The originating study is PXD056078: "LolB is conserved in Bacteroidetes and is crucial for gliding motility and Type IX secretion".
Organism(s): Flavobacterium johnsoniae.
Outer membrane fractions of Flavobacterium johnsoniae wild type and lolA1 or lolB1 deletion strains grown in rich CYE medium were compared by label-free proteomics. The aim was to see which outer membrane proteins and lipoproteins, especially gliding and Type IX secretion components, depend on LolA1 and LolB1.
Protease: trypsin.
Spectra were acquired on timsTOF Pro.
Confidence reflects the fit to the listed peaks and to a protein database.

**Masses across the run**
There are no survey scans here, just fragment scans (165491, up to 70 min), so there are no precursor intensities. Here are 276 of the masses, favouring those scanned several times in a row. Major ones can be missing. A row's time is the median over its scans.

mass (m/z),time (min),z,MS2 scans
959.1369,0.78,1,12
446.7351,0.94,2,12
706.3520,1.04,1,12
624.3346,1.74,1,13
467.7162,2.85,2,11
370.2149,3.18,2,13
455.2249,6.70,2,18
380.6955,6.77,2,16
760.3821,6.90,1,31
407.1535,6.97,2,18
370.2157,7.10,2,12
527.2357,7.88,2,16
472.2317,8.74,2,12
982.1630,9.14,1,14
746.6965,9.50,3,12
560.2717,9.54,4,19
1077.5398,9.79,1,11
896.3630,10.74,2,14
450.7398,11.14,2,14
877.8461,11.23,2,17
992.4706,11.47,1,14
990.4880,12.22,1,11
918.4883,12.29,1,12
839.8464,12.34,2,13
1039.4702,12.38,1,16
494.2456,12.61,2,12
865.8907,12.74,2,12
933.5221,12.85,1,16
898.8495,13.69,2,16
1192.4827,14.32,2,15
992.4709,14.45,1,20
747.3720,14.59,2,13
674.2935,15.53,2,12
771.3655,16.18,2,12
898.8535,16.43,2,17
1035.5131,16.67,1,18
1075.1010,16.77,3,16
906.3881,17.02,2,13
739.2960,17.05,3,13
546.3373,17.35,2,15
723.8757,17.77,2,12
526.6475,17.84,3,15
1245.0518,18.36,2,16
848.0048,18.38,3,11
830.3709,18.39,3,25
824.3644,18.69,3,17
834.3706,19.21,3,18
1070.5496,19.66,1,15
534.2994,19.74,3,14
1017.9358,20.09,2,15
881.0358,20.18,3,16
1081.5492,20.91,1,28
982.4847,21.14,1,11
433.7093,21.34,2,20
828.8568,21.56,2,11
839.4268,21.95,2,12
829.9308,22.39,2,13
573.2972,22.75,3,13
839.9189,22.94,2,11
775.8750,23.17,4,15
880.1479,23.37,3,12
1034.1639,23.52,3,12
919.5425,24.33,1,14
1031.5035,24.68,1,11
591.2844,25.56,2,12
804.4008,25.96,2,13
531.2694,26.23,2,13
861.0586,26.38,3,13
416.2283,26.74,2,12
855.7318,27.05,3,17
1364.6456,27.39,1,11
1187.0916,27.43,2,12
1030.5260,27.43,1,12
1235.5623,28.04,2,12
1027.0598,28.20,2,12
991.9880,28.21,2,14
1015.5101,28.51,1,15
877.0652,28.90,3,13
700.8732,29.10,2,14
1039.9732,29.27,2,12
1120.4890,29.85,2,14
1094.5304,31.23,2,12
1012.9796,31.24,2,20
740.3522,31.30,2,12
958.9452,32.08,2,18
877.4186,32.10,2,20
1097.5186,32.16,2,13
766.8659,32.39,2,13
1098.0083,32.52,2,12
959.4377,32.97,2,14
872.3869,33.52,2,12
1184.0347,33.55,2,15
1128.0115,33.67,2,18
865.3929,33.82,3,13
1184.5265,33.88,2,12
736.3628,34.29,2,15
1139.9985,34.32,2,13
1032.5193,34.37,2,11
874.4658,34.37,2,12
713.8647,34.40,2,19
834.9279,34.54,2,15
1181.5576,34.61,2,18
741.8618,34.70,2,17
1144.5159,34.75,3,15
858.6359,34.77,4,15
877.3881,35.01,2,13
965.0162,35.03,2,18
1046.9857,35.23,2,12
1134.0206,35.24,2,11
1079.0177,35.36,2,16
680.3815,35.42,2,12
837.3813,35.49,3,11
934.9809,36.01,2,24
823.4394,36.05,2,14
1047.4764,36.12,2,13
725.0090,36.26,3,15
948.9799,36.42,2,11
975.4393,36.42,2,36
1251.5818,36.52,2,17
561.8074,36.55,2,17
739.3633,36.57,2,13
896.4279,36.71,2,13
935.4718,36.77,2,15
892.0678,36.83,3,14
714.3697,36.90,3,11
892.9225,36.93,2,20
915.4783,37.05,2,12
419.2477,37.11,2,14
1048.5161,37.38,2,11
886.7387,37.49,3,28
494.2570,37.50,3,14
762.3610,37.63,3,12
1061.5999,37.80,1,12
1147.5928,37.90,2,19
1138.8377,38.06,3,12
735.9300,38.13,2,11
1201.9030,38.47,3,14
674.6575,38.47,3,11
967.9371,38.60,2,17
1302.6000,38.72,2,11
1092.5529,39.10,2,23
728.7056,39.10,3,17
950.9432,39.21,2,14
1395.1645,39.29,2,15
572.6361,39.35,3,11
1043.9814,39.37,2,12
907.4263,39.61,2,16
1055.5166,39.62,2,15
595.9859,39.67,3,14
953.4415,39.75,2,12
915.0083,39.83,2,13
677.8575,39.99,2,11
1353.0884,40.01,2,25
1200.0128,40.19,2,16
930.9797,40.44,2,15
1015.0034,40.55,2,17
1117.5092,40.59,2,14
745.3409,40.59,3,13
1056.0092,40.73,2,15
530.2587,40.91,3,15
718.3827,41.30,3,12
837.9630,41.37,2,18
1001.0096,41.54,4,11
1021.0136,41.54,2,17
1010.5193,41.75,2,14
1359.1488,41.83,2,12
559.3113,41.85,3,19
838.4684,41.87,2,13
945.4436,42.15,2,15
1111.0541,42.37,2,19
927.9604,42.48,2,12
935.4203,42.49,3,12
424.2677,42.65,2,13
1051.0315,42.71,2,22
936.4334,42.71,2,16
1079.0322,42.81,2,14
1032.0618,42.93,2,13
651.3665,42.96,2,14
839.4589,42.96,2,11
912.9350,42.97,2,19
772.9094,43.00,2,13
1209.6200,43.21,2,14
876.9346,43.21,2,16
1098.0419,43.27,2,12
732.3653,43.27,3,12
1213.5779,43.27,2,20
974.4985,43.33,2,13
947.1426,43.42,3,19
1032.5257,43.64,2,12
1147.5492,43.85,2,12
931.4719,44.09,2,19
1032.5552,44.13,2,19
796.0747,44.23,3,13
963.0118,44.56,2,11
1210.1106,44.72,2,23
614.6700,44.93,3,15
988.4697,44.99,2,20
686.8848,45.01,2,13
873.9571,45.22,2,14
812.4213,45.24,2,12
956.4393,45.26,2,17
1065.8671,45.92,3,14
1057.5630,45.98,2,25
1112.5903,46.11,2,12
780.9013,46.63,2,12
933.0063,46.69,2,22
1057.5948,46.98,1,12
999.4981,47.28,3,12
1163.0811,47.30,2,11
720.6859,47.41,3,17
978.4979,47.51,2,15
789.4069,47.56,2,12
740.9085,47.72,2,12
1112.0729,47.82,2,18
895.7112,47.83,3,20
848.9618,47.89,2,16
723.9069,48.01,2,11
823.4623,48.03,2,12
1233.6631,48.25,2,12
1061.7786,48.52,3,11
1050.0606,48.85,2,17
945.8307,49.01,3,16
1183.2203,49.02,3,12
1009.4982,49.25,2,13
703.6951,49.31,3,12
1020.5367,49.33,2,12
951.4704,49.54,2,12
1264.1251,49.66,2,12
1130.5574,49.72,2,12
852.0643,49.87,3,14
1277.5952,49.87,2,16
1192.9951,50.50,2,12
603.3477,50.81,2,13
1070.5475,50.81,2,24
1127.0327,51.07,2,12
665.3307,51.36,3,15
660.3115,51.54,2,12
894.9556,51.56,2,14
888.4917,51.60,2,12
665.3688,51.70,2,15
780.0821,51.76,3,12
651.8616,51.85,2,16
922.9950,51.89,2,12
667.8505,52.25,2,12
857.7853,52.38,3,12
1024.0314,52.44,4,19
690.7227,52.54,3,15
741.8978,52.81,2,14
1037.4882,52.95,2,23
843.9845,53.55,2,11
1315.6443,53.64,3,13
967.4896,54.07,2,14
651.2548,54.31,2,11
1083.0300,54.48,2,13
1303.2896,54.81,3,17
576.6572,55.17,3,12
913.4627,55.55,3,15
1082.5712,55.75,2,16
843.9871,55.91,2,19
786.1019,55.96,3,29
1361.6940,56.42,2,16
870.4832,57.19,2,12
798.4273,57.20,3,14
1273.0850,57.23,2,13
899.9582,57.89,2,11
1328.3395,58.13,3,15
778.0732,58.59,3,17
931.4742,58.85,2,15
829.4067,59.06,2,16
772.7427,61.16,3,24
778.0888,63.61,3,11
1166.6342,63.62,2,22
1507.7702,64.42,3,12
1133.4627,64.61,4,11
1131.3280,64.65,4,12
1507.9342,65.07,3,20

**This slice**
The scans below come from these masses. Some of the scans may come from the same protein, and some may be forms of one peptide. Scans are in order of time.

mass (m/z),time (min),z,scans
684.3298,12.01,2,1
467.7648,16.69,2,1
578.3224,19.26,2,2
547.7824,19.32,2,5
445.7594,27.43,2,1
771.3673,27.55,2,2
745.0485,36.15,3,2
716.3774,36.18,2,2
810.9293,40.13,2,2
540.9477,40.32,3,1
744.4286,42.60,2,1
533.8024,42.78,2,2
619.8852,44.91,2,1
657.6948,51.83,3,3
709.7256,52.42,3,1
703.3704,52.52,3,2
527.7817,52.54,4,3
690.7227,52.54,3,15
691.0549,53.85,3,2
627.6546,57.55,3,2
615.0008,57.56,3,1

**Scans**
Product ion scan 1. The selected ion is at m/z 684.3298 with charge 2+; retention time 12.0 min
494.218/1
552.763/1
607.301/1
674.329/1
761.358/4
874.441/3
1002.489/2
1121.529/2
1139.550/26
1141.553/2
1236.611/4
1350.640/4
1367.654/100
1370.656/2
Match: MPHQLSGGEQQR (prob. 99%)
Source protein: Cell division ATP-binding protein FtsE (Fjoh_2245, A5FHQ2)
Labelled peaks:
1367.654  prec
1139.550  y10
1236.611  y11
761.358  y7
874.441  y8
1002.489  y9
1121.529  y10-H2O
607.301  b5
494.218  b4
674.329  y6

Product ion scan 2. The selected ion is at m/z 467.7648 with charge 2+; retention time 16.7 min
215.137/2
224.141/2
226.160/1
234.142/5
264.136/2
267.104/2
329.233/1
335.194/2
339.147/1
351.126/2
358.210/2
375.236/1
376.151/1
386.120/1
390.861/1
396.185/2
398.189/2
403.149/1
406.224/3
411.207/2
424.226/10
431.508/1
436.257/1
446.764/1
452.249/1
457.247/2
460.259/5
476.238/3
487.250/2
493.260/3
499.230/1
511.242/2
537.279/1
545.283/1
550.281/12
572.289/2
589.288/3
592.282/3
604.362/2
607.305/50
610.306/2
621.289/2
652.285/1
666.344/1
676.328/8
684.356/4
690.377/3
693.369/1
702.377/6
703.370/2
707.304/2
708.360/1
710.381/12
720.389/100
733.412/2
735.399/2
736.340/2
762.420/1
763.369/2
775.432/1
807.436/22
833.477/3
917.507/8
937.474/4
Match: TILGGSATSK (prob. 99%)
Source protein: HupE / UreJ protein (SAMN05444388_11151, A0A1M7EVK8)
Labelled peaks:
720.389  y8
607.305  y7
550.281  y6
702.377  y8-H2O
234.142  y2
476.238  y5-NH3
493.260  y5
589.288  y7-H2O
406.224  y4
833.477  y9
335.194  y3
703.370  y8-NH3
215.137  b2

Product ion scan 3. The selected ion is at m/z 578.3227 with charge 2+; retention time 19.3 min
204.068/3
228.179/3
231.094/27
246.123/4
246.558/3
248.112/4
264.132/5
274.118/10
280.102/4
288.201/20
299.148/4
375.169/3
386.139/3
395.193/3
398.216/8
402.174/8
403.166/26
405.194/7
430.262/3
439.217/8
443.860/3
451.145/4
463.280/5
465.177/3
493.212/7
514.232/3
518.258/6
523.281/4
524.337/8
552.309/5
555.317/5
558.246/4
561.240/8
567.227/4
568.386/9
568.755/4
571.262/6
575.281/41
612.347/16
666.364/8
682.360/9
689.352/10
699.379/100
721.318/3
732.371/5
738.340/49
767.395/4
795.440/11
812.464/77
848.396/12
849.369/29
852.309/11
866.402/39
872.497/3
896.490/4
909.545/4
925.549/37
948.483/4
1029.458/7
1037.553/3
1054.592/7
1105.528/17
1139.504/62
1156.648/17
Match: TEIISTIHNK (prob. 99%)
Source protein: Glycosyltransferase involved in cell wall bisynthesis (SAMN05444388_105264, A0A1M5P7H1)
Labelled peaks:
699.379  y6
812.464  y7
925.549  y8
612.347  y5
795.440  y7-NH3
682.360  y6-NH3
398.216  y3
1054.592  y9
463.280  y8^2+
Probable second peptide in the scan: QYQYGDDIR, 2+, precursor 579.26. Ions: y2 288.201, y4 518.258, y5 575.281, y6 738.340, y7 866.402

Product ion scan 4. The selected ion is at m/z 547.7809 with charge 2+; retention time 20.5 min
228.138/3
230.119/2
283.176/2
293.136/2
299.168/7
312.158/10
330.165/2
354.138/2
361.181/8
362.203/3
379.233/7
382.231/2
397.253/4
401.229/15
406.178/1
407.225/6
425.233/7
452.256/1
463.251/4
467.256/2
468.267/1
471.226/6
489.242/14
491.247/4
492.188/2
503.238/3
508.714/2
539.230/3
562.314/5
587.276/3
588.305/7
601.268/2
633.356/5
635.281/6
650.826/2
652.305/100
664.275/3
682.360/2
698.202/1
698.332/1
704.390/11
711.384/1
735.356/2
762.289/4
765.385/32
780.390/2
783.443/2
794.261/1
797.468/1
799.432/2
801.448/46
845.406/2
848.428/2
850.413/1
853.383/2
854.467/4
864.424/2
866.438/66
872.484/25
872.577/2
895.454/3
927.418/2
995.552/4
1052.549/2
Match: EVTIYQEGR (prob. 99%)
Source protein: Cell division ATP-binding protein FtsE (Fjoh_2245, A5FHQ2)
Labelled peaks:
652.305  y5
866.438  y7
765.385  y6
489.242  y4
312.158  b3-H2O
361.181  y3
588.305  b5-H2O
425.233  b4-H2O
471.226  y4-H2O
635.281  y5-NH3
848.428  y7-H2O
330.165  b3
845.406  b7-H2O

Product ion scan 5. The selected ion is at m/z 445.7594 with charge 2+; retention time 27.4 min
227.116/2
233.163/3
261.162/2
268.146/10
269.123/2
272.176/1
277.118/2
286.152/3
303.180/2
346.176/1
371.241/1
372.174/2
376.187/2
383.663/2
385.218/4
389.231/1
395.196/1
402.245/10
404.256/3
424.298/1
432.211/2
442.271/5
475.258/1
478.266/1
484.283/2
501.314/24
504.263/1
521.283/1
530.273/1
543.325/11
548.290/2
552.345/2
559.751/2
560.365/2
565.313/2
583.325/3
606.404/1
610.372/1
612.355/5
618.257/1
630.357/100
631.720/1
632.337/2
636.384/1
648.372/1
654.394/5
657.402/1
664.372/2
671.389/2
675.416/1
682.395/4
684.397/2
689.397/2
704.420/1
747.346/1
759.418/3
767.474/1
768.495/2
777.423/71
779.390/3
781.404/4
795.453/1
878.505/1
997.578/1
Match: IFEVVQR (prob. 99%)
Source protein: Cell division ATP-binding protein FtsE (Fjoh_2245, A5FHQ2)
Labelled peaks:
630.357  y5
777.423  y6
501.314  y4
402.245  y3
612.355  y5-H2O
385.218  y3-NH3
233.163  a2
759.418  y6-H2O
286.152  y2-NH3
376.187  internal FEV
277.118  internal FE
261.162  b2
484.283  y4-NH3
303.180  y2
475.258  internal FEVV

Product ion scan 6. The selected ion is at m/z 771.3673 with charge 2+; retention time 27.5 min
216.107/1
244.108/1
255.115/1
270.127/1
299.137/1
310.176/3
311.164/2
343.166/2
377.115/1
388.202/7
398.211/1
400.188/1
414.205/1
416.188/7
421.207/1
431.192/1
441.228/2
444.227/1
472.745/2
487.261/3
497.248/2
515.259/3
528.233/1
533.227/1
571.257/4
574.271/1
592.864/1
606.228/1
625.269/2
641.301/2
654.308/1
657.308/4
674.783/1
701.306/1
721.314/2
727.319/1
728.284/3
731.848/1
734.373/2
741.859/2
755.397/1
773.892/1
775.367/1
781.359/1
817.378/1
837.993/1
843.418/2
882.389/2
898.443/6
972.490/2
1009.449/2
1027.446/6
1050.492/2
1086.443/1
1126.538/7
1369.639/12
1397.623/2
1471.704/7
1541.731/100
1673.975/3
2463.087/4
Match: ATGWVEKEAMEYK (prob. 99%)
Source protein: Cell division ATP-binding protein FtsE (Fjoh_2245, A5FHQ2)
Labelled peaks:
1541.731  prec
1369.639  y11
416.188  b4
1126.538  y9
898.443  y7
515.259  b5
310.176  y2
972.490  b9
497.248  b5-H2O
641.301  y5
1009.449  y8-H2O
421.207  y3-H2O

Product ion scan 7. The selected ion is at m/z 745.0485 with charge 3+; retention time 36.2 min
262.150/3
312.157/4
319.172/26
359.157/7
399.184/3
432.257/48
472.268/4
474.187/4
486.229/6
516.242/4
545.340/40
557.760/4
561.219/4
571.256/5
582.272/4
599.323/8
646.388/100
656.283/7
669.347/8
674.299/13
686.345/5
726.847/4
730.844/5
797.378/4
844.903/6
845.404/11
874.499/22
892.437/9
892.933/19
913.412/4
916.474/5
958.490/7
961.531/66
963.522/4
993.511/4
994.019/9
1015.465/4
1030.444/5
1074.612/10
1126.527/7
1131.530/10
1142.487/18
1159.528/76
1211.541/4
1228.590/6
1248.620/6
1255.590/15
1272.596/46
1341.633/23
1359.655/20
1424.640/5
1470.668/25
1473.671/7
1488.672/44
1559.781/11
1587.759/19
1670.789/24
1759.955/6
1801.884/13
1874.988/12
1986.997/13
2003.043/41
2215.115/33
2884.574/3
Match: TEQDSLKNNELSEVTIIGSR (prob. 99%)
Source protein: TonB-dependent receptor, plug (Fjoh_1490, A5FJU2)
Labelled peaks:
646.388  y6
1159.528  b10
961.531  y9
432.257  y4
1272.596  b11
1488.672  b13
2003.043  y18
545.340  y5
319.172  y3
1470.668  b13-H2O
1670.789  b15-H2O
1341.633  b12-H2O
874.499  y8
1359.655  b12
1587.759  b14
892.933  b16-NH3^2+
1142.487  b10-NH3
1255.590  b11-NH3
674.299  b6
1801.884  b16
1874.988  y17
845.404  b15^2+ isotope
1074.612  y10
1131.530  a10
994.019  y18-NH3^2+ isotope
892.437  b16-H2O^2+
359.157  b3
656.283  b6-H2O
1759.955  y16
486.229  internal KNNE
844.903  b15^2+
571.256  b10-H2O^2+
474.187  b4
993.511  y18-NH3^2+
472.268  y9-H2O^2+
561.219  b5
262.150  y2

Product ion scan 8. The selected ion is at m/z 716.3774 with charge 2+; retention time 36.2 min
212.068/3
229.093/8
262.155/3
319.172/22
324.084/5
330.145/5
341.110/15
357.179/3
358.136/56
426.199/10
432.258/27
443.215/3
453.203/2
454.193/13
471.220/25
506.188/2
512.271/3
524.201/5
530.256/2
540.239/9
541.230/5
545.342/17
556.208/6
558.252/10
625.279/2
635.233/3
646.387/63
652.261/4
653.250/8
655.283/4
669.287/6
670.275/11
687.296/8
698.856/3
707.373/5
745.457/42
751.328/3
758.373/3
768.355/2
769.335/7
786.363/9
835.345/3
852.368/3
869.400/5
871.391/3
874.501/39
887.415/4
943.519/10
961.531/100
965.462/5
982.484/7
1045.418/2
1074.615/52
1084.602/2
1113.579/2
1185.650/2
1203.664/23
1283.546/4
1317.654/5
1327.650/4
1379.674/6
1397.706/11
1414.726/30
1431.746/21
Compared with scan 7, this peptide measures about 801.38 Da lighter. The peaks in common include scan 7's y3, y4, y5, y6, y8, y9 and y10. Shifted by that mass: scan 7's b10 to 358.136 (b3 here), b11 to 471.220 (b4 here), b13 to 687.296 (b6 here), b14 to 786.363 (b7 here).
Match: NNELSEVTIIGSR (prob. 99%)
Source protein: TonB-dependent receptor, plug (Fjoh_1490, A5FJU2)
Labelled peaks:
961.531  y9
646.387  y6
358.136  b3
1074.615  y10
745.457  y7
874.501  y8
432.258  y4
471.220  b4
1203.664  y11
319.172  y3
1431.746  prec
545.342  y5
341.110  b3-NH3
454.193  b4-NH3
943.519  y9-H2O
558.252  b5
540.239  b5-H2O
786.363  b7
687.296  b6
229.093  b2
769.335  b7-NH3
982.484  b9-H2O
669.287  b6-H2O
330.145  a3
869.400  b8-H2O
541.230  b5-NH3
707.373  prec-H2O^2+
887.415  b8
758.373  a7
212.068  b2-NH3
357.179  internal NEL
1185.650  y11-H2O
768.355  b7-H2O
1113.579  b10
530.256  a5

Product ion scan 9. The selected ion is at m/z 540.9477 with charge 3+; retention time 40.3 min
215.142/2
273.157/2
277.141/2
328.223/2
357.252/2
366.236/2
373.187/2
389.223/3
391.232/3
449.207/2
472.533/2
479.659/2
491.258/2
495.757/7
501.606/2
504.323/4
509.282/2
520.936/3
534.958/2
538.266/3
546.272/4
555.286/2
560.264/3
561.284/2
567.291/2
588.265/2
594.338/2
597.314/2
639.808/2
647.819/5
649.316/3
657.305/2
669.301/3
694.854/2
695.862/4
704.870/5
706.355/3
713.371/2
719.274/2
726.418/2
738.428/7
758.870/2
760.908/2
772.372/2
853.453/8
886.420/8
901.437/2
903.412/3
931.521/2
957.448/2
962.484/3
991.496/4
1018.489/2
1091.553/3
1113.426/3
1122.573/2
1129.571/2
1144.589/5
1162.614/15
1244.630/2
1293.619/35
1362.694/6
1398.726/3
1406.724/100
Match: TIIMATHDYALLMK (prob. 90%)
Source protein: Cell division ATP-binding protein FtsE (Fjoh_2245, A5FHQ2)
Labelled peaks:
1406.724  y12
1293.619  y11
1162.614  y10
853.453  y7
738.428  y6
495.757  y8^2+
1144.589  y10-H2O
504.323  y4
546.272  y9^2+
1091.553  y9
391.232  y3
694.854  y12-H2O^2+
215.142  b2
328.223  b3
534.958  prec-H2O^3+

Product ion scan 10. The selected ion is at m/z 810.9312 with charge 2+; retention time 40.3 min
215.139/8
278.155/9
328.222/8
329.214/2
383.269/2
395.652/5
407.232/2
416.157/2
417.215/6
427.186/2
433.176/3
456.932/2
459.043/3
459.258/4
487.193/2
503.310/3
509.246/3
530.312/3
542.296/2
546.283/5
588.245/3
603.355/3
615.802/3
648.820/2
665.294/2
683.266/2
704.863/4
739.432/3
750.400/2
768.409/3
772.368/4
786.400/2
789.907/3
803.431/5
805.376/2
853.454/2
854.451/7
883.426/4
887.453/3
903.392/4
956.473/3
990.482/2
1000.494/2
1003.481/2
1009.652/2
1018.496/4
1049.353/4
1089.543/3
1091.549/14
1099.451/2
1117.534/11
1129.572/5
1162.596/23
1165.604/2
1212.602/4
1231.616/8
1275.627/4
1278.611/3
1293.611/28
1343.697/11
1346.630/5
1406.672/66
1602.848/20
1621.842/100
The same neutral mass as scan 9, in a different charge state and at about the same time. Shared peaks include that scan's b2, b3, y7, y9, y9^2+, y10 and y11.
Match: TIIMATHDYALLMK (prob. 99%)
Source protein: Cell division ATP-binding protein FtsE (Fjoh_2245, A5FHQ2)
Labelled peaks:
1293.611  y11
1162.596  y10
1091.549  y9
1343.697  b12
1117.534  b10
278.155  y2
328.222  b3
215.139  b2
417.215  internal IMAT
546.283  y9^2+
1212.602  b11-H2O
1275.627  y11-H2O
883.426  b8
459.258  b4
1089.543  a10
615.802  b11^2+
768.409  b7
853.454  y7
487.193  internal HDYA
750.400  b7-H2O
416.157  internal HDY

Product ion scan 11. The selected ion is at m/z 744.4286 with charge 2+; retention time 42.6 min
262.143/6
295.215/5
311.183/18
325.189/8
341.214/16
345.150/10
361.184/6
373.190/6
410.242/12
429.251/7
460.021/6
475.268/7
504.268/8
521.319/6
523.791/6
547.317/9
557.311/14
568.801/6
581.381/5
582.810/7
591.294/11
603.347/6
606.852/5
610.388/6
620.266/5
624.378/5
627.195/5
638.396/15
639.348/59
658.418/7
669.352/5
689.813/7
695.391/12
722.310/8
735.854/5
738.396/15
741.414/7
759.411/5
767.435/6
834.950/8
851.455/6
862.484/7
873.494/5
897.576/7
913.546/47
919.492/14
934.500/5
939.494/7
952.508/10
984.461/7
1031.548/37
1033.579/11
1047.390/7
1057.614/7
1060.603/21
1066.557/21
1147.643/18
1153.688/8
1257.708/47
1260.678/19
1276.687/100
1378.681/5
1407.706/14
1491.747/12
Match: IVQSFPNVTLIEK (prob. 90%)
Source protein: Glycosyltransferase involved in cell wall bisynthesis (SAMN05444388_105264, A0A1M5P7H1)
Labelled peaks:
1257.708  y11-H2O
913.546  y8
1060.603  y9
1147.643  y10
341.214  b3
557.311  b5-H2O
410.242  b4-H2O

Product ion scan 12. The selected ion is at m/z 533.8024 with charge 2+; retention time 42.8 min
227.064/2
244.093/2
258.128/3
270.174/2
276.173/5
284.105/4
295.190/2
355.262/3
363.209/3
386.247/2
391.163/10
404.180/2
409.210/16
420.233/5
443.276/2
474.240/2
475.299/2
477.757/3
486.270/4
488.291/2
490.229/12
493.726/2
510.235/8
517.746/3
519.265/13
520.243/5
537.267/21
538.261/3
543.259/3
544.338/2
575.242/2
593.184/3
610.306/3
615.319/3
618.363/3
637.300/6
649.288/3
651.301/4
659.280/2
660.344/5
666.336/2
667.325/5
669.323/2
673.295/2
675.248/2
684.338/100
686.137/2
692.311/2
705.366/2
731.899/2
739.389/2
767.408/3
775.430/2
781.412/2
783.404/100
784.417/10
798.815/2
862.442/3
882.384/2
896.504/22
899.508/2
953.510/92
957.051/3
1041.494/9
Match: IGIVFQDFK (prob. 99%)
Source protein: Cell division ATP-binding protein FtsE (Fjoh_2245, A5FHQ2)
Labelled peaks:
684.338  y5
783.404  y6
953.510  y8
537.267  y4
409.210  y3
519.265  y4-H2O
490.229  internal VFQD
391.163  internal FQD
520.243  y4-NH3
276.173  y2-H2O
244.093  internal QD
488.291  internal IVFQ

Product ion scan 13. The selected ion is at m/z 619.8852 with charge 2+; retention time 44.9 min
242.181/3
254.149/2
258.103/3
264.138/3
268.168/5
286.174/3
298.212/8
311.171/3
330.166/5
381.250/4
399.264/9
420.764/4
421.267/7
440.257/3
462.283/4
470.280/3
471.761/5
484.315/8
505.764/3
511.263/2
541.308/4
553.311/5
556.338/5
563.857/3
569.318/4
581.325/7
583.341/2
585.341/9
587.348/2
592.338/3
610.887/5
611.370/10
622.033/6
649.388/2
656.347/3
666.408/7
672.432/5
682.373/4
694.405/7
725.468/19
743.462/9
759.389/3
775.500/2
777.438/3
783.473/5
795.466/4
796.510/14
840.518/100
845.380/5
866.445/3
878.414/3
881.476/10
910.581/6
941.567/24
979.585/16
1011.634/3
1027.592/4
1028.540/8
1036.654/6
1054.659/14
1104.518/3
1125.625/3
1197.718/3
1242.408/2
Match: IALTPAGEILLK (prob. 99%)
Source protein: DNA-binding transcriptional regulator, LysR family (SAMN05444388_110101, A0A1M5SR41)
Labelled peaks:
840.518  y8
941.567  y9
725.468  y7-H2O
979.585  b10
1054.659  y10
611.370  prec-NH3^2+
399.264  b4
743.462  y7
298.212  b3
1036.654  y10-H2O
672.432  y6
610.887  prec-H2O^2+
462.283  y9-H2O^2+
381.250  b4-H2O
420.764  y8^2+

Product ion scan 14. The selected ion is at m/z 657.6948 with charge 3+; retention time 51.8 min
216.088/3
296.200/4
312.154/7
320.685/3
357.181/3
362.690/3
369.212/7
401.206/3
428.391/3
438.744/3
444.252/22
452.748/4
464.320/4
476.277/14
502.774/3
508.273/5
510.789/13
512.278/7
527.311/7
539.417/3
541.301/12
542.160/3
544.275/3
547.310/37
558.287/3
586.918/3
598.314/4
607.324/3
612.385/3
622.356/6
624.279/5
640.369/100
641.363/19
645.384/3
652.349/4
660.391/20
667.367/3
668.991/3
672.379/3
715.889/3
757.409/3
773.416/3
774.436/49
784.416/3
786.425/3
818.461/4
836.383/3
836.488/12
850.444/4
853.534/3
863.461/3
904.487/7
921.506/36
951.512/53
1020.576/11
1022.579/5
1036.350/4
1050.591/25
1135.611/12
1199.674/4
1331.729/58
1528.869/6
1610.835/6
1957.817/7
Match: KTDVPVPVDVFNIADITK (prob. 99%)
Source protein: TonB-dependent receptor, plug (Fjoh_1490, A5FJU2)
Labelled peaks:
640.369  b6
1331.729  y12
951.512  b9
774.436  y7
547.310  y5
921.506  y8
1050.591  b10
444.252  b4
660.391  y6
476.277  y4
510.789  y9^2+
1135.611  y10
541.301  b5
836.488  b8
1020.576  y9
369.212  b7^2+
904.487  y8-NH3
312.154  internal DVP
1610.835  b15
622.356  b6-H2O
296.200  internal VPV
818.461  b8-H2O
452.748  y8-NH3^2+
320.685  b6^2+
401.206  internal ADIT
715.889  y13^2+
757.409  y7-NH3

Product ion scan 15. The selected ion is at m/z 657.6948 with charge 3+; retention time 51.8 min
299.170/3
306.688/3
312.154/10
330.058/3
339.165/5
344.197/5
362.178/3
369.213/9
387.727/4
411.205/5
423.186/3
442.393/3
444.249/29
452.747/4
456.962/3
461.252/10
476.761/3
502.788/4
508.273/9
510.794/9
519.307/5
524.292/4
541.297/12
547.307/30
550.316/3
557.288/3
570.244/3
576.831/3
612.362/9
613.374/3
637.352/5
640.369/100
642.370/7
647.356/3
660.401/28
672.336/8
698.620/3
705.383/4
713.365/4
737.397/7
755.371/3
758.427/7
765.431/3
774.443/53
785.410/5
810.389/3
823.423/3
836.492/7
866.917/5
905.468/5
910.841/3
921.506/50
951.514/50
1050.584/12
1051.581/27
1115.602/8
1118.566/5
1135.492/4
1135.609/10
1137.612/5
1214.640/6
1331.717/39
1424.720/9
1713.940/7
The same precursor as scan 14 and at about the same time. Shared peaks include scan 14's b10, y5, y6, y7, y8, y9^2+, y10 and y12.
Match: KTDVPVPVDVFNIADITK (prob. 99%)
Source protein: TonB-dependent receptor, plug (Fjoh_1490, A5FJU2)
Labelled peaks:
640.369  b6
774.443  y7
951.514  b9
921.506  y8
1331.717  y12
547.307  y5
444.249  b4
660.401  y6
1050.584  b10
541.297  b5
312.154  internal DVP
461.252  y8^2+
1135.609  y10
510.794  y9^2+
369.213  b7^2+
672.336  internal PVDVFN
642.370  y6-H2O
836.492  b8
1118.566  y10-NH3
452.747  y8-NH3^2+
387.727  y7^2+
647.356  b12-H2O^2+
299.170  internal NIA

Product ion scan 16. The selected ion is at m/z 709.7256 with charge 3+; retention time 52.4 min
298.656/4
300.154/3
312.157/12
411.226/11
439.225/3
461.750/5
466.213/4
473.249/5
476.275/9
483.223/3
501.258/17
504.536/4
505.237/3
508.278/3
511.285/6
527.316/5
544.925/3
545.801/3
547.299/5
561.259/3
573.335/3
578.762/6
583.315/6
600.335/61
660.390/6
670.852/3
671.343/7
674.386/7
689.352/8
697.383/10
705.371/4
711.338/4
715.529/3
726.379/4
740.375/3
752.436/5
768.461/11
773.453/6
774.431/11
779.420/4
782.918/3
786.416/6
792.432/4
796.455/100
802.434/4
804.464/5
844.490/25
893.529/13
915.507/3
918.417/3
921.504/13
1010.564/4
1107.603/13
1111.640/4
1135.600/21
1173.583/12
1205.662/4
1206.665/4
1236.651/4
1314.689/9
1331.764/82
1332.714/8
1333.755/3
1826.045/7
Match: [+57.0215]-VKTDVPVPVDVFNIADITK (prob. 35%); else VK[+57.0215]TDVPVPVDVFNIADITK (prob. 35%); else another sequence or form (prob. 30%)
Positional isomers that this scan does not fully resolve.
Source protein: TonB-dependent receptor, plug (Fjoh_1490, A5FJU2), if the peptide is right
Labelled peaks, assuming the first:
796.455  b7
600.335  b5
1135.600  y10
501.258  b4
1107.603  b10
921.504  y8
312.157  internal DVP
774.431  y7
768.461  a7
411.226  internal DVPV
697.383  b6
476.275  y4
1314.689  y12-NH3
583.315  b5-NH3
660.390  y6
547.299  y5
779.420  b7-NH3
1206.665  b11
508.278  internal PVPVD
545.801  b10-NH3^2+
300.154  internal IAD

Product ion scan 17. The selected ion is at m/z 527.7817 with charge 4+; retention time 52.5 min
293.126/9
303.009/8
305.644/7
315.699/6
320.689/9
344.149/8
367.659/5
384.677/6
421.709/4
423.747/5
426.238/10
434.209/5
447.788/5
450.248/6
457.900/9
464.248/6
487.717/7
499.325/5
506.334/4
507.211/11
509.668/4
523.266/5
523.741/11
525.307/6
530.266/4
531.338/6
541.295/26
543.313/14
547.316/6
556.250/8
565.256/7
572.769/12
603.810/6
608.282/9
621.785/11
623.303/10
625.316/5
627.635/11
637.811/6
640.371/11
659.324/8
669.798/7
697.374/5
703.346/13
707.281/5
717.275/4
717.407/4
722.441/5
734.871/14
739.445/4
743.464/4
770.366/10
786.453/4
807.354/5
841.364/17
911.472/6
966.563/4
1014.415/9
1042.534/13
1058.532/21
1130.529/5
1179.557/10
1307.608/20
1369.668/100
Match: VKTDVPVPVDVFNIADITK plus a potassium ion in place of a proton (+37.956 Da), site not determined (prob. 40%); else another sequence or form (prob. 60%)
Source protein: TonB-dependent receptor, plug (Fjoh_1490, A5FJU2), if the peptide is right
Labelled peaks:
1369.668  y12
1058.532  y9
734.871  y13^2+
543.313  b5
640.371  b6
426.238  b4-H2O
320.689  b6^2+
525.307  b5-H2O
697.374  b13-NH3^2+
739.445  b7

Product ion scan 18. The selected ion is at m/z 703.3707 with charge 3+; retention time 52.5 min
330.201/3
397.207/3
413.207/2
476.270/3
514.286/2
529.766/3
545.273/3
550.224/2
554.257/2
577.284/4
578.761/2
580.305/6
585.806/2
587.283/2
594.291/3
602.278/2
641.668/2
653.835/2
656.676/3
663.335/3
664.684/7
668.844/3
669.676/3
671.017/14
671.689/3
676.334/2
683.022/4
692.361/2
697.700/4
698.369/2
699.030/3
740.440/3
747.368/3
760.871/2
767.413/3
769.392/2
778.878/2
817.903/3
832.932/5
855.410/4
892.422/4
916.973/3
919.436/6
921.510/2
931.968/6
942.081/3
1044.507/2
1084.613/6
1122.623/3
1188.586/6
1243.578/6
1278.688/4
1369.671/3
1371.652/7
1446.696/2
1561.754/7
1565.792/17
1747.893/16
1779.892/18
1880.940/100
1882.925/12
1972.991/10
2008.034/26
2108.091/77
Match: VKTDVPVPVDVFNIADITK + a calcium ion in place of two protons (+37.947 Da) (site open) (prob. 35%); else another sequence or form (prob. 65%)
Source protein: TonB-dependent receptor, plug (Fjoh_1490, A5FJU2), if the peptide is right
Labelled peaks:
1880.940  y17
2108.091  prec
1779.892  y16
1565.792  y14
931.968  y17-H2O^2+
832.932  y15^2+
697.700  prec-NH3^3+
1369.671  y12
476.270  y4
413.207  internal TDVP
587.283  y10^2+
676.334  y12-H2O^2+
578.761  y10-NH3^2+
921.510  y8

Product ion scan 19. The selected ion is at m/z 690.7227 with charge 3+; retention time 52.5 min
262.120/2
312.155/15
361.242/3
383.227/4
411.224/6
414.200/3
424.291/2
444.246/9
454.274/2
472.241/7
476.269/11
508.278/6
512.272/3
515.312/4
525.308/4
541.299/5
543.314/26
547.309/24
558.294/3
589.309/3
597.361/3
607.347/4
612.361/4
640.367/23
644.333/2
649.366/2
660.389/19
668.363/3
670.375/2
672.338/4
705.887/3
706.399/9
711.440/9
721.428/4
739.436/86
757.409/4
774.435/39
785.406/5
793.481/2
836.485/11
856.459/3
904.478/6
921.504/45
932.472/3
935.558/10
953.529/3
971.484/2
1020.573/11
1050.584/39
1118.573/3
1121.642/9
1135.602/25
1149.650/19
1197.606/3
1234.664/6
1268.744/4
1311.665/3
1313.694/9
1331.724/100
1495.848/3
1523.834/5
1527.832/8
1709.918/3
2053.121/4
Relative to scan 14, this peptide measures about 99.08 Da heavier. Recurring here: scan 14's y4, y5, y6, y7, y8, y9, y10 and y12. Shifted by that mass: that scan's b6 to 739.436 (b7 here), b8 to 935.558 (b9 here), b9 to 1050.584 (b10 here), b10 to 1149.650 (b11 here), b15 to 1709.918 (b16 here).
Match: VKTDVPVPVDVFNIADITK (prob. 99%)
Source protein: TonB-dependent receptor, plug (Fjoh_1490, A5FJU2)
Labelled peaks:
1331.724  y12
739.436  b7
921.504  y8
1050.584  b10
774.435  y7
543.314  b5
1135.602  y10
547.309  y5
640.367  b6
1149.650  b11
660.389  y6
312.155  internal DVP
476.269  y4
836.485  b8
1020.573  y9
935.558  b9
444.246  b4
711.440  a7
1527.832  y14
411.224  internal DVPV
904.478  y8-NH3
1234.664  y11
508.278  internal PVPVD
1523.834  b14
607.347  internal PVPVDV
721.428  b7-H2O
525.308  b5-H2O
757.409  y7-NH3
672.338  internal PVDVFN
361.242  y3
705.887  b13^2+
1495.848  a14
414.200  internal NIAD
953.529  b18-H2O^2+
1709.918  b16
558.294  internal PVDVF
1118.573  y10-NH3
262.120  internal FN

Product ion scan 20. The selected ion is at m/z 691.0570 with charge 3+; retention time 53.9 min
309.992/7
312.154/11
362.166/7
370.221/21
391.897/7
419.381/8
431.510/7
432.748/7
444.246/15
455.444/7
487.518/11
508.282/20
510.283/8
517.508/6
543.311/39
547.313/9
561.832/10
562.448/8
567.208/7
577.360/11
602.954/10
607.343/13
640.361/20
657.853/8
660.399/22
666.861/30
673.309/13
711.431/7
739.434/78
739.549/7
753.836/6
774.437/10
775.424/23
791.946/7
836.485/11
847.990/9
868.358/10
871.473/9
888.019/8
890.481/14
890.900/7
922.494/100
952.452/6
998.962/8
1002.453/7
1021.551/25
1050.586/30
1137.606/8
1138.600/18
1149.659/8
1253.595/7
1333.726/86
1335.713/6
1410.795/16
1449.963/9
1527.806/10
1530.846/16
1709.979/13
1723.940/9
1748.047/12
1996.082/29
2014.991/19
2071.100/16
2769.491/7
Relative to scan 19, the neutral mass is about 1.00 Da heavier. Shared peaks include scan 19's b5, b6, b7, b8, b10, b11, y5 and y6. Shifted by that mass: that scan's y7 to 775.424, y8 to 922.494.
Match: VKTDVPVPVDVFN[+0.9840]IADITK (prob. 90%)
Source protein: TonB-dependent receptor, plug (Fjoh_1490, A5FJU2)
Labelled peaks:
922.494  y8
739.434  b7
543.311  b5
666.861  y12^2+
1050.586  b10
1021.551  y9
775.424  y7
660.399  y6
370.221  b7^2+
640.361  b6
444.246  b4
607.343  internal PVPVDV
312.154  internal DVP
836.485  b8
547.313  y5
657.853  y12-H2O^2+
1149.659  b11

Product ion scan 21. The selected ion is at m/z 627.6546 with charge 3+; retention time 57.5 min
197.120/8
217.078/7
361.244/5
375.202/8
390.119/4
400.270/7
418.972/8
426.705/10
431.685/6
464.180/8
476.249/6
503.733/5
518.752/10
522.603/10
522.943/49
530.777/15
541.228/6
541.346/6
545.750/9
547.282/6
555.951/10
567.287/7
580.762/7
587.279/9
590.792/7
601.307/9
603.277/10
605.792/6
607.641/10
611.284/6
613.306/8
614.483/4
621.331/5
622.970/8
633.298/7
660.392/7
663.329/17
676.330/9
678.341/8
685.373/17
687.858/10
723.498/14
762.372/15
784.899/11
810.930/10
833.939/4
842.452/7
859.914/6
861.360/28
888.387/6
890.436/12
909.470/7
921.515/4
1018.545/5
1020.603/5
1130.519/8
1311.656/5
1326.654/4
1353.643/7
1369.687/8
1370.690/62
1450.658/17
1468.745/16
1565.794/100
Compared with scan 19, this peptide measures about 189.20 Da lighter. Shared peaks include scan 19's y3, y6 and y8. Shifted by that mass: scan 19's b10 to 861.360 (b8 here).
Match: TDVPVPVDVFNIADITK plus a potassium ion in place of a proton (+37.956 Da), site not determined (prob. 90%)
Source protein: TonB-dependent receptor, plug (Fjoh_1490, A5FJU2)
Labelled peaks:
1565.794  y14
861.360  b8
1468.745  y13
890.436  y16^2+
522.603  y14^3+
587.279  y10^2+
676.330  y12-H2O^2+
1369.687  y12
375.202  internal FNI
217.078  b2
660.392  y6
361.244  y3
921.515  y8

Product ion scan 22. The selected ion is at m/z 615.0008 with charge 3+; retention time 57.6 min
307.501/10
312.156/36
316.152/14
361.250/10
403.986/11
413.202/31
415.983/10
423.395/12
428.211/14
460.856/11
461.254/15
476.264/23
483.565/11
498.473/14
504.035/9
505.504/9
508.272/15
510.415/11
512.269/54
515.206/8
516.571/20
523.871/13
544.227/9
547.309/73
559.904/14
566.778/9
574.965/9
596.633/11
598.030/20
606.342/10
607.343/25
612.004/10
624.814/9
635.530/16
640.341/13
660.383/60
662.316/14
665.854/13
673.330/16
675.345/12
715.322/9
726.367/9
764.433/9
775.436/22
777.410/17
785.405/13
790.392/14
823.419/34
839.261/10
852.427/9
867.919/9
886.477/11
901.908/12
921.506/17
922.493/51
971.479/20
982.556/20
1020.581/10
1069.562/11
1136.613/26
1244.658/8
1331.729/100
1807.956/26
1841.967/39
Against scan 21, this peptide measures about 37.96 Da lighter. Recurring here: that scan's y3, y6 and y8. Moved by the same mass: scan 21's y12 to 1331.729.
Match: TDVPVPVDVFNIADITK (prob. 99%)
Source protein: TonB-dependent receptor, plug (Fjoh_1490, A5FJU2)
Labelled peaks:
1331.729  y12
547.309  y5
660.383  y6
512.269  b5
922.493  b9
312.156  internal DVP
823.419  b8
413.202  b4
607.343  internal PVPVDV
476.264  y4
921.506  y8
461.254  y8^2+
316.152  b3
1069.562  b10
1020.581  y9
361.250  y3
764.433  y14^2+

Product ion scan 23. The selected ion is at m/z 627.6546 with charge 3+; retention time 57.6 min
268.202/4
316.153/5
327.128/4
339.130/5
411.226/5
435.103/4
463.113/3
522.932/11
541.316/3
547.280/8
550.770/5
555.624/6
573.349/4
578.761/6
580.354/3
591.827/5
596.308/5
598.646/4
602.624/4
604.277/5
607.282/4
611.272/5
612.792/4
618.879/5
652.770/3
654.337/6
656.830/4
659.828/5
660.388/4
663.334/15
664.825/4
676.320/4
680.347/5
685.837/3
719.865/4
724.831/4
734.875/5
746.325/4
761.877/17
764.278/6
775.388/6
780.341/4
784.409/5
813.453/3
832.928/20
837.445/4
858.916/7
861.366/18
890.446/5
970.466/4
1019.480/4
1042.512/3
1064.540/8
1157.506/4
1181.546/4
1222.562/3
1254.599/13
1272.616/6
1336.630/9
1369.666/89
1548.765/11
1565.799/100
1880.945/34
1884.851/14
Same precursor as scan 21 and at about the same time. The peaks in common include scan 21's b8, y6, y12, y14 and y16^2+.
Match: TDVPVPVDVFNIADITK plus a potassium ion in place of a proton (+37.956 Da), site not determined (prob. 90%)
Source protein: TonB-dependent receptor, plug (Fjoh_1490, A5FJU2)
Labelled peaks:
1565.799  y14
1369.666  y12
832.928  y15^2+
861.366  b8
1254.599  y11-H2O
1548.765  y14-NH3
578.761  y10-NH3^2+
1272.616  y11
555.624  y15^3+
890.446  y16^2+
316.153  b3
734.875  y13^2+
676.320  y12-H2O^2+
660.388  y6

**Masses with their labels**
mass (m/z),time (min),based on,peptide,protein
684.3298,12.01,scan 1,MPHQLSGGEQQR,Cell division ATP-binding protein FtsE (A5FHQ2)
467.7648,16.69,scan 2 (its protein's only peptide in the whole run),TILGGSATSK,HupE / UreJ protein (A0A1M7EVK8) (rests on one peptide)
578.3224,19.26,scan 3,TEIISTIHNK,Glycosyltransferase involved in cell wall bisynthesis (A0A1M5P7H1)
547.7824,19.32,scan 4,EVTIYQEGR,Cell division ATP-binding protein FtsE (A5FHQ2)
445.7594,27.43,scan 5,IFEVVQR,Cell division ATP-binding protein FtsE (A5FHQ2)
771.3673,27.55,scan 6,ATGWVEKEAMEYK,Cell division ATP-binding protein FtsE (A5FHQ2)
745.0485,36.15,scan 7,TEQDSLKNNELSEVTIIGSR,"TonB-dependent receptor, plug (A5FJU2)"
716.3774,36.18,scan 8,NNELSEVTIIGSR,"TonB-dependent receptor, plug (A5FJU2)"
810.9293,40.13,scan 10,TIIMATHDYALLMK,Cell division ATP-binding protein FtsE (A5FHQ2)
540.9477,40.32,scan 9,TIIMATHDYALLMK,Cell division ATP-binding protein FtsE (A5FHQ2)
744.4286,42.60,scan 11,IVQSFPNVTLIEK,Glycosyltransferase involved in cell wall bisynthesis (A0A1M5P7H1)
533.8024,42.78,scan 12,IGIVFQDFK,Cell division ATP-binding protein FtsE (A5FHQ2)
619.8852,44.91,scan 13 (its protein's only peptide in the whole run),IALTPAGEILLK,"DNA-binding transcriptional regulator, LysR family (A0A1M5SR41) (rests on one peptide)"
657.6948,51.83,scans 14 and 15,KTDVPVPVDVFNIADITK,"TonB-dependent receptor, plug (A5FJU2)"
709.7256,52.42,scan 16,[+57.0215]-VKTDVPVPVDVFNIADITK (only a guess),"TonB-dependent receptor, plug (A5FJU2), if the peptide is right"
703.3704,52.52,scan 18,"VKTDVPVPVDVFNIADITK, carrying a calcium ion in place of two protons (+37.947 Da) at an undetermined site (only a guess)","TonB-dependent receptor, plug (A5FJU2), if the peptide is right"
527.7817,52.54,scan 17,"VKTDVPVPVDVFNIADITK and a potassium ion in place of a proton (+37.956 Da), position not fixed by the fragments (only a guess)","TonB-dependent receptor, plug (A5FJU2), if the peptide is right"
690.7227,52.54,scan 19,VKTDVPVPVDVFNIADITK,"TonB-dependent receptor, plug (A5FJU2)"
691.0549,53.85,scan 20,VKTDVPVPVDVFN[+0.9840]IADITK,"TonB-dependent receptor, plug (A5FJU2)"
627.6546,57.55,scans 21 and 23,"TDVPVPVDVFNIADITK and a potassium ion in place of a proton (+37.956 Da), position not fixed by the fragments","TonB-dependent receptor, plug (A5FJU2)"
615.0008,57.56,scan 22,TDVPVPVDVFNIADITK,"TonB-dependent receptor, plug (A5FJU2)"

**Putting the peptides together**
- Scans 1, 4, 5, 6, 9, 10 and 12: 6 peptides of Cell division ATP-binding protein FtsE (Fjoh_2245, A5FHQ2). These scans cover residues 32-40, 106-114, 131-143, 160-171, 215-228 and 241-247 of its 249 residues.
- Scans 3 and 11: 2 peptides of Glycosyltransferase involved in cell wall bisynthesis (SAMN05444388_105264, A0A1M5P7H1). These scans cover residues 49-61 and 97-106 of its 257 residues.
- Scans 7, 8, 14, 15, 19, 20, 21, 22 and 23: 5 peptides of TonB-dependent receptor, plug (Fjoh_1490, A5FJU2). These scans cover residues 24-43 and 48-66 of its 948 residues. Scans 16, 17 and 18 may belong here too.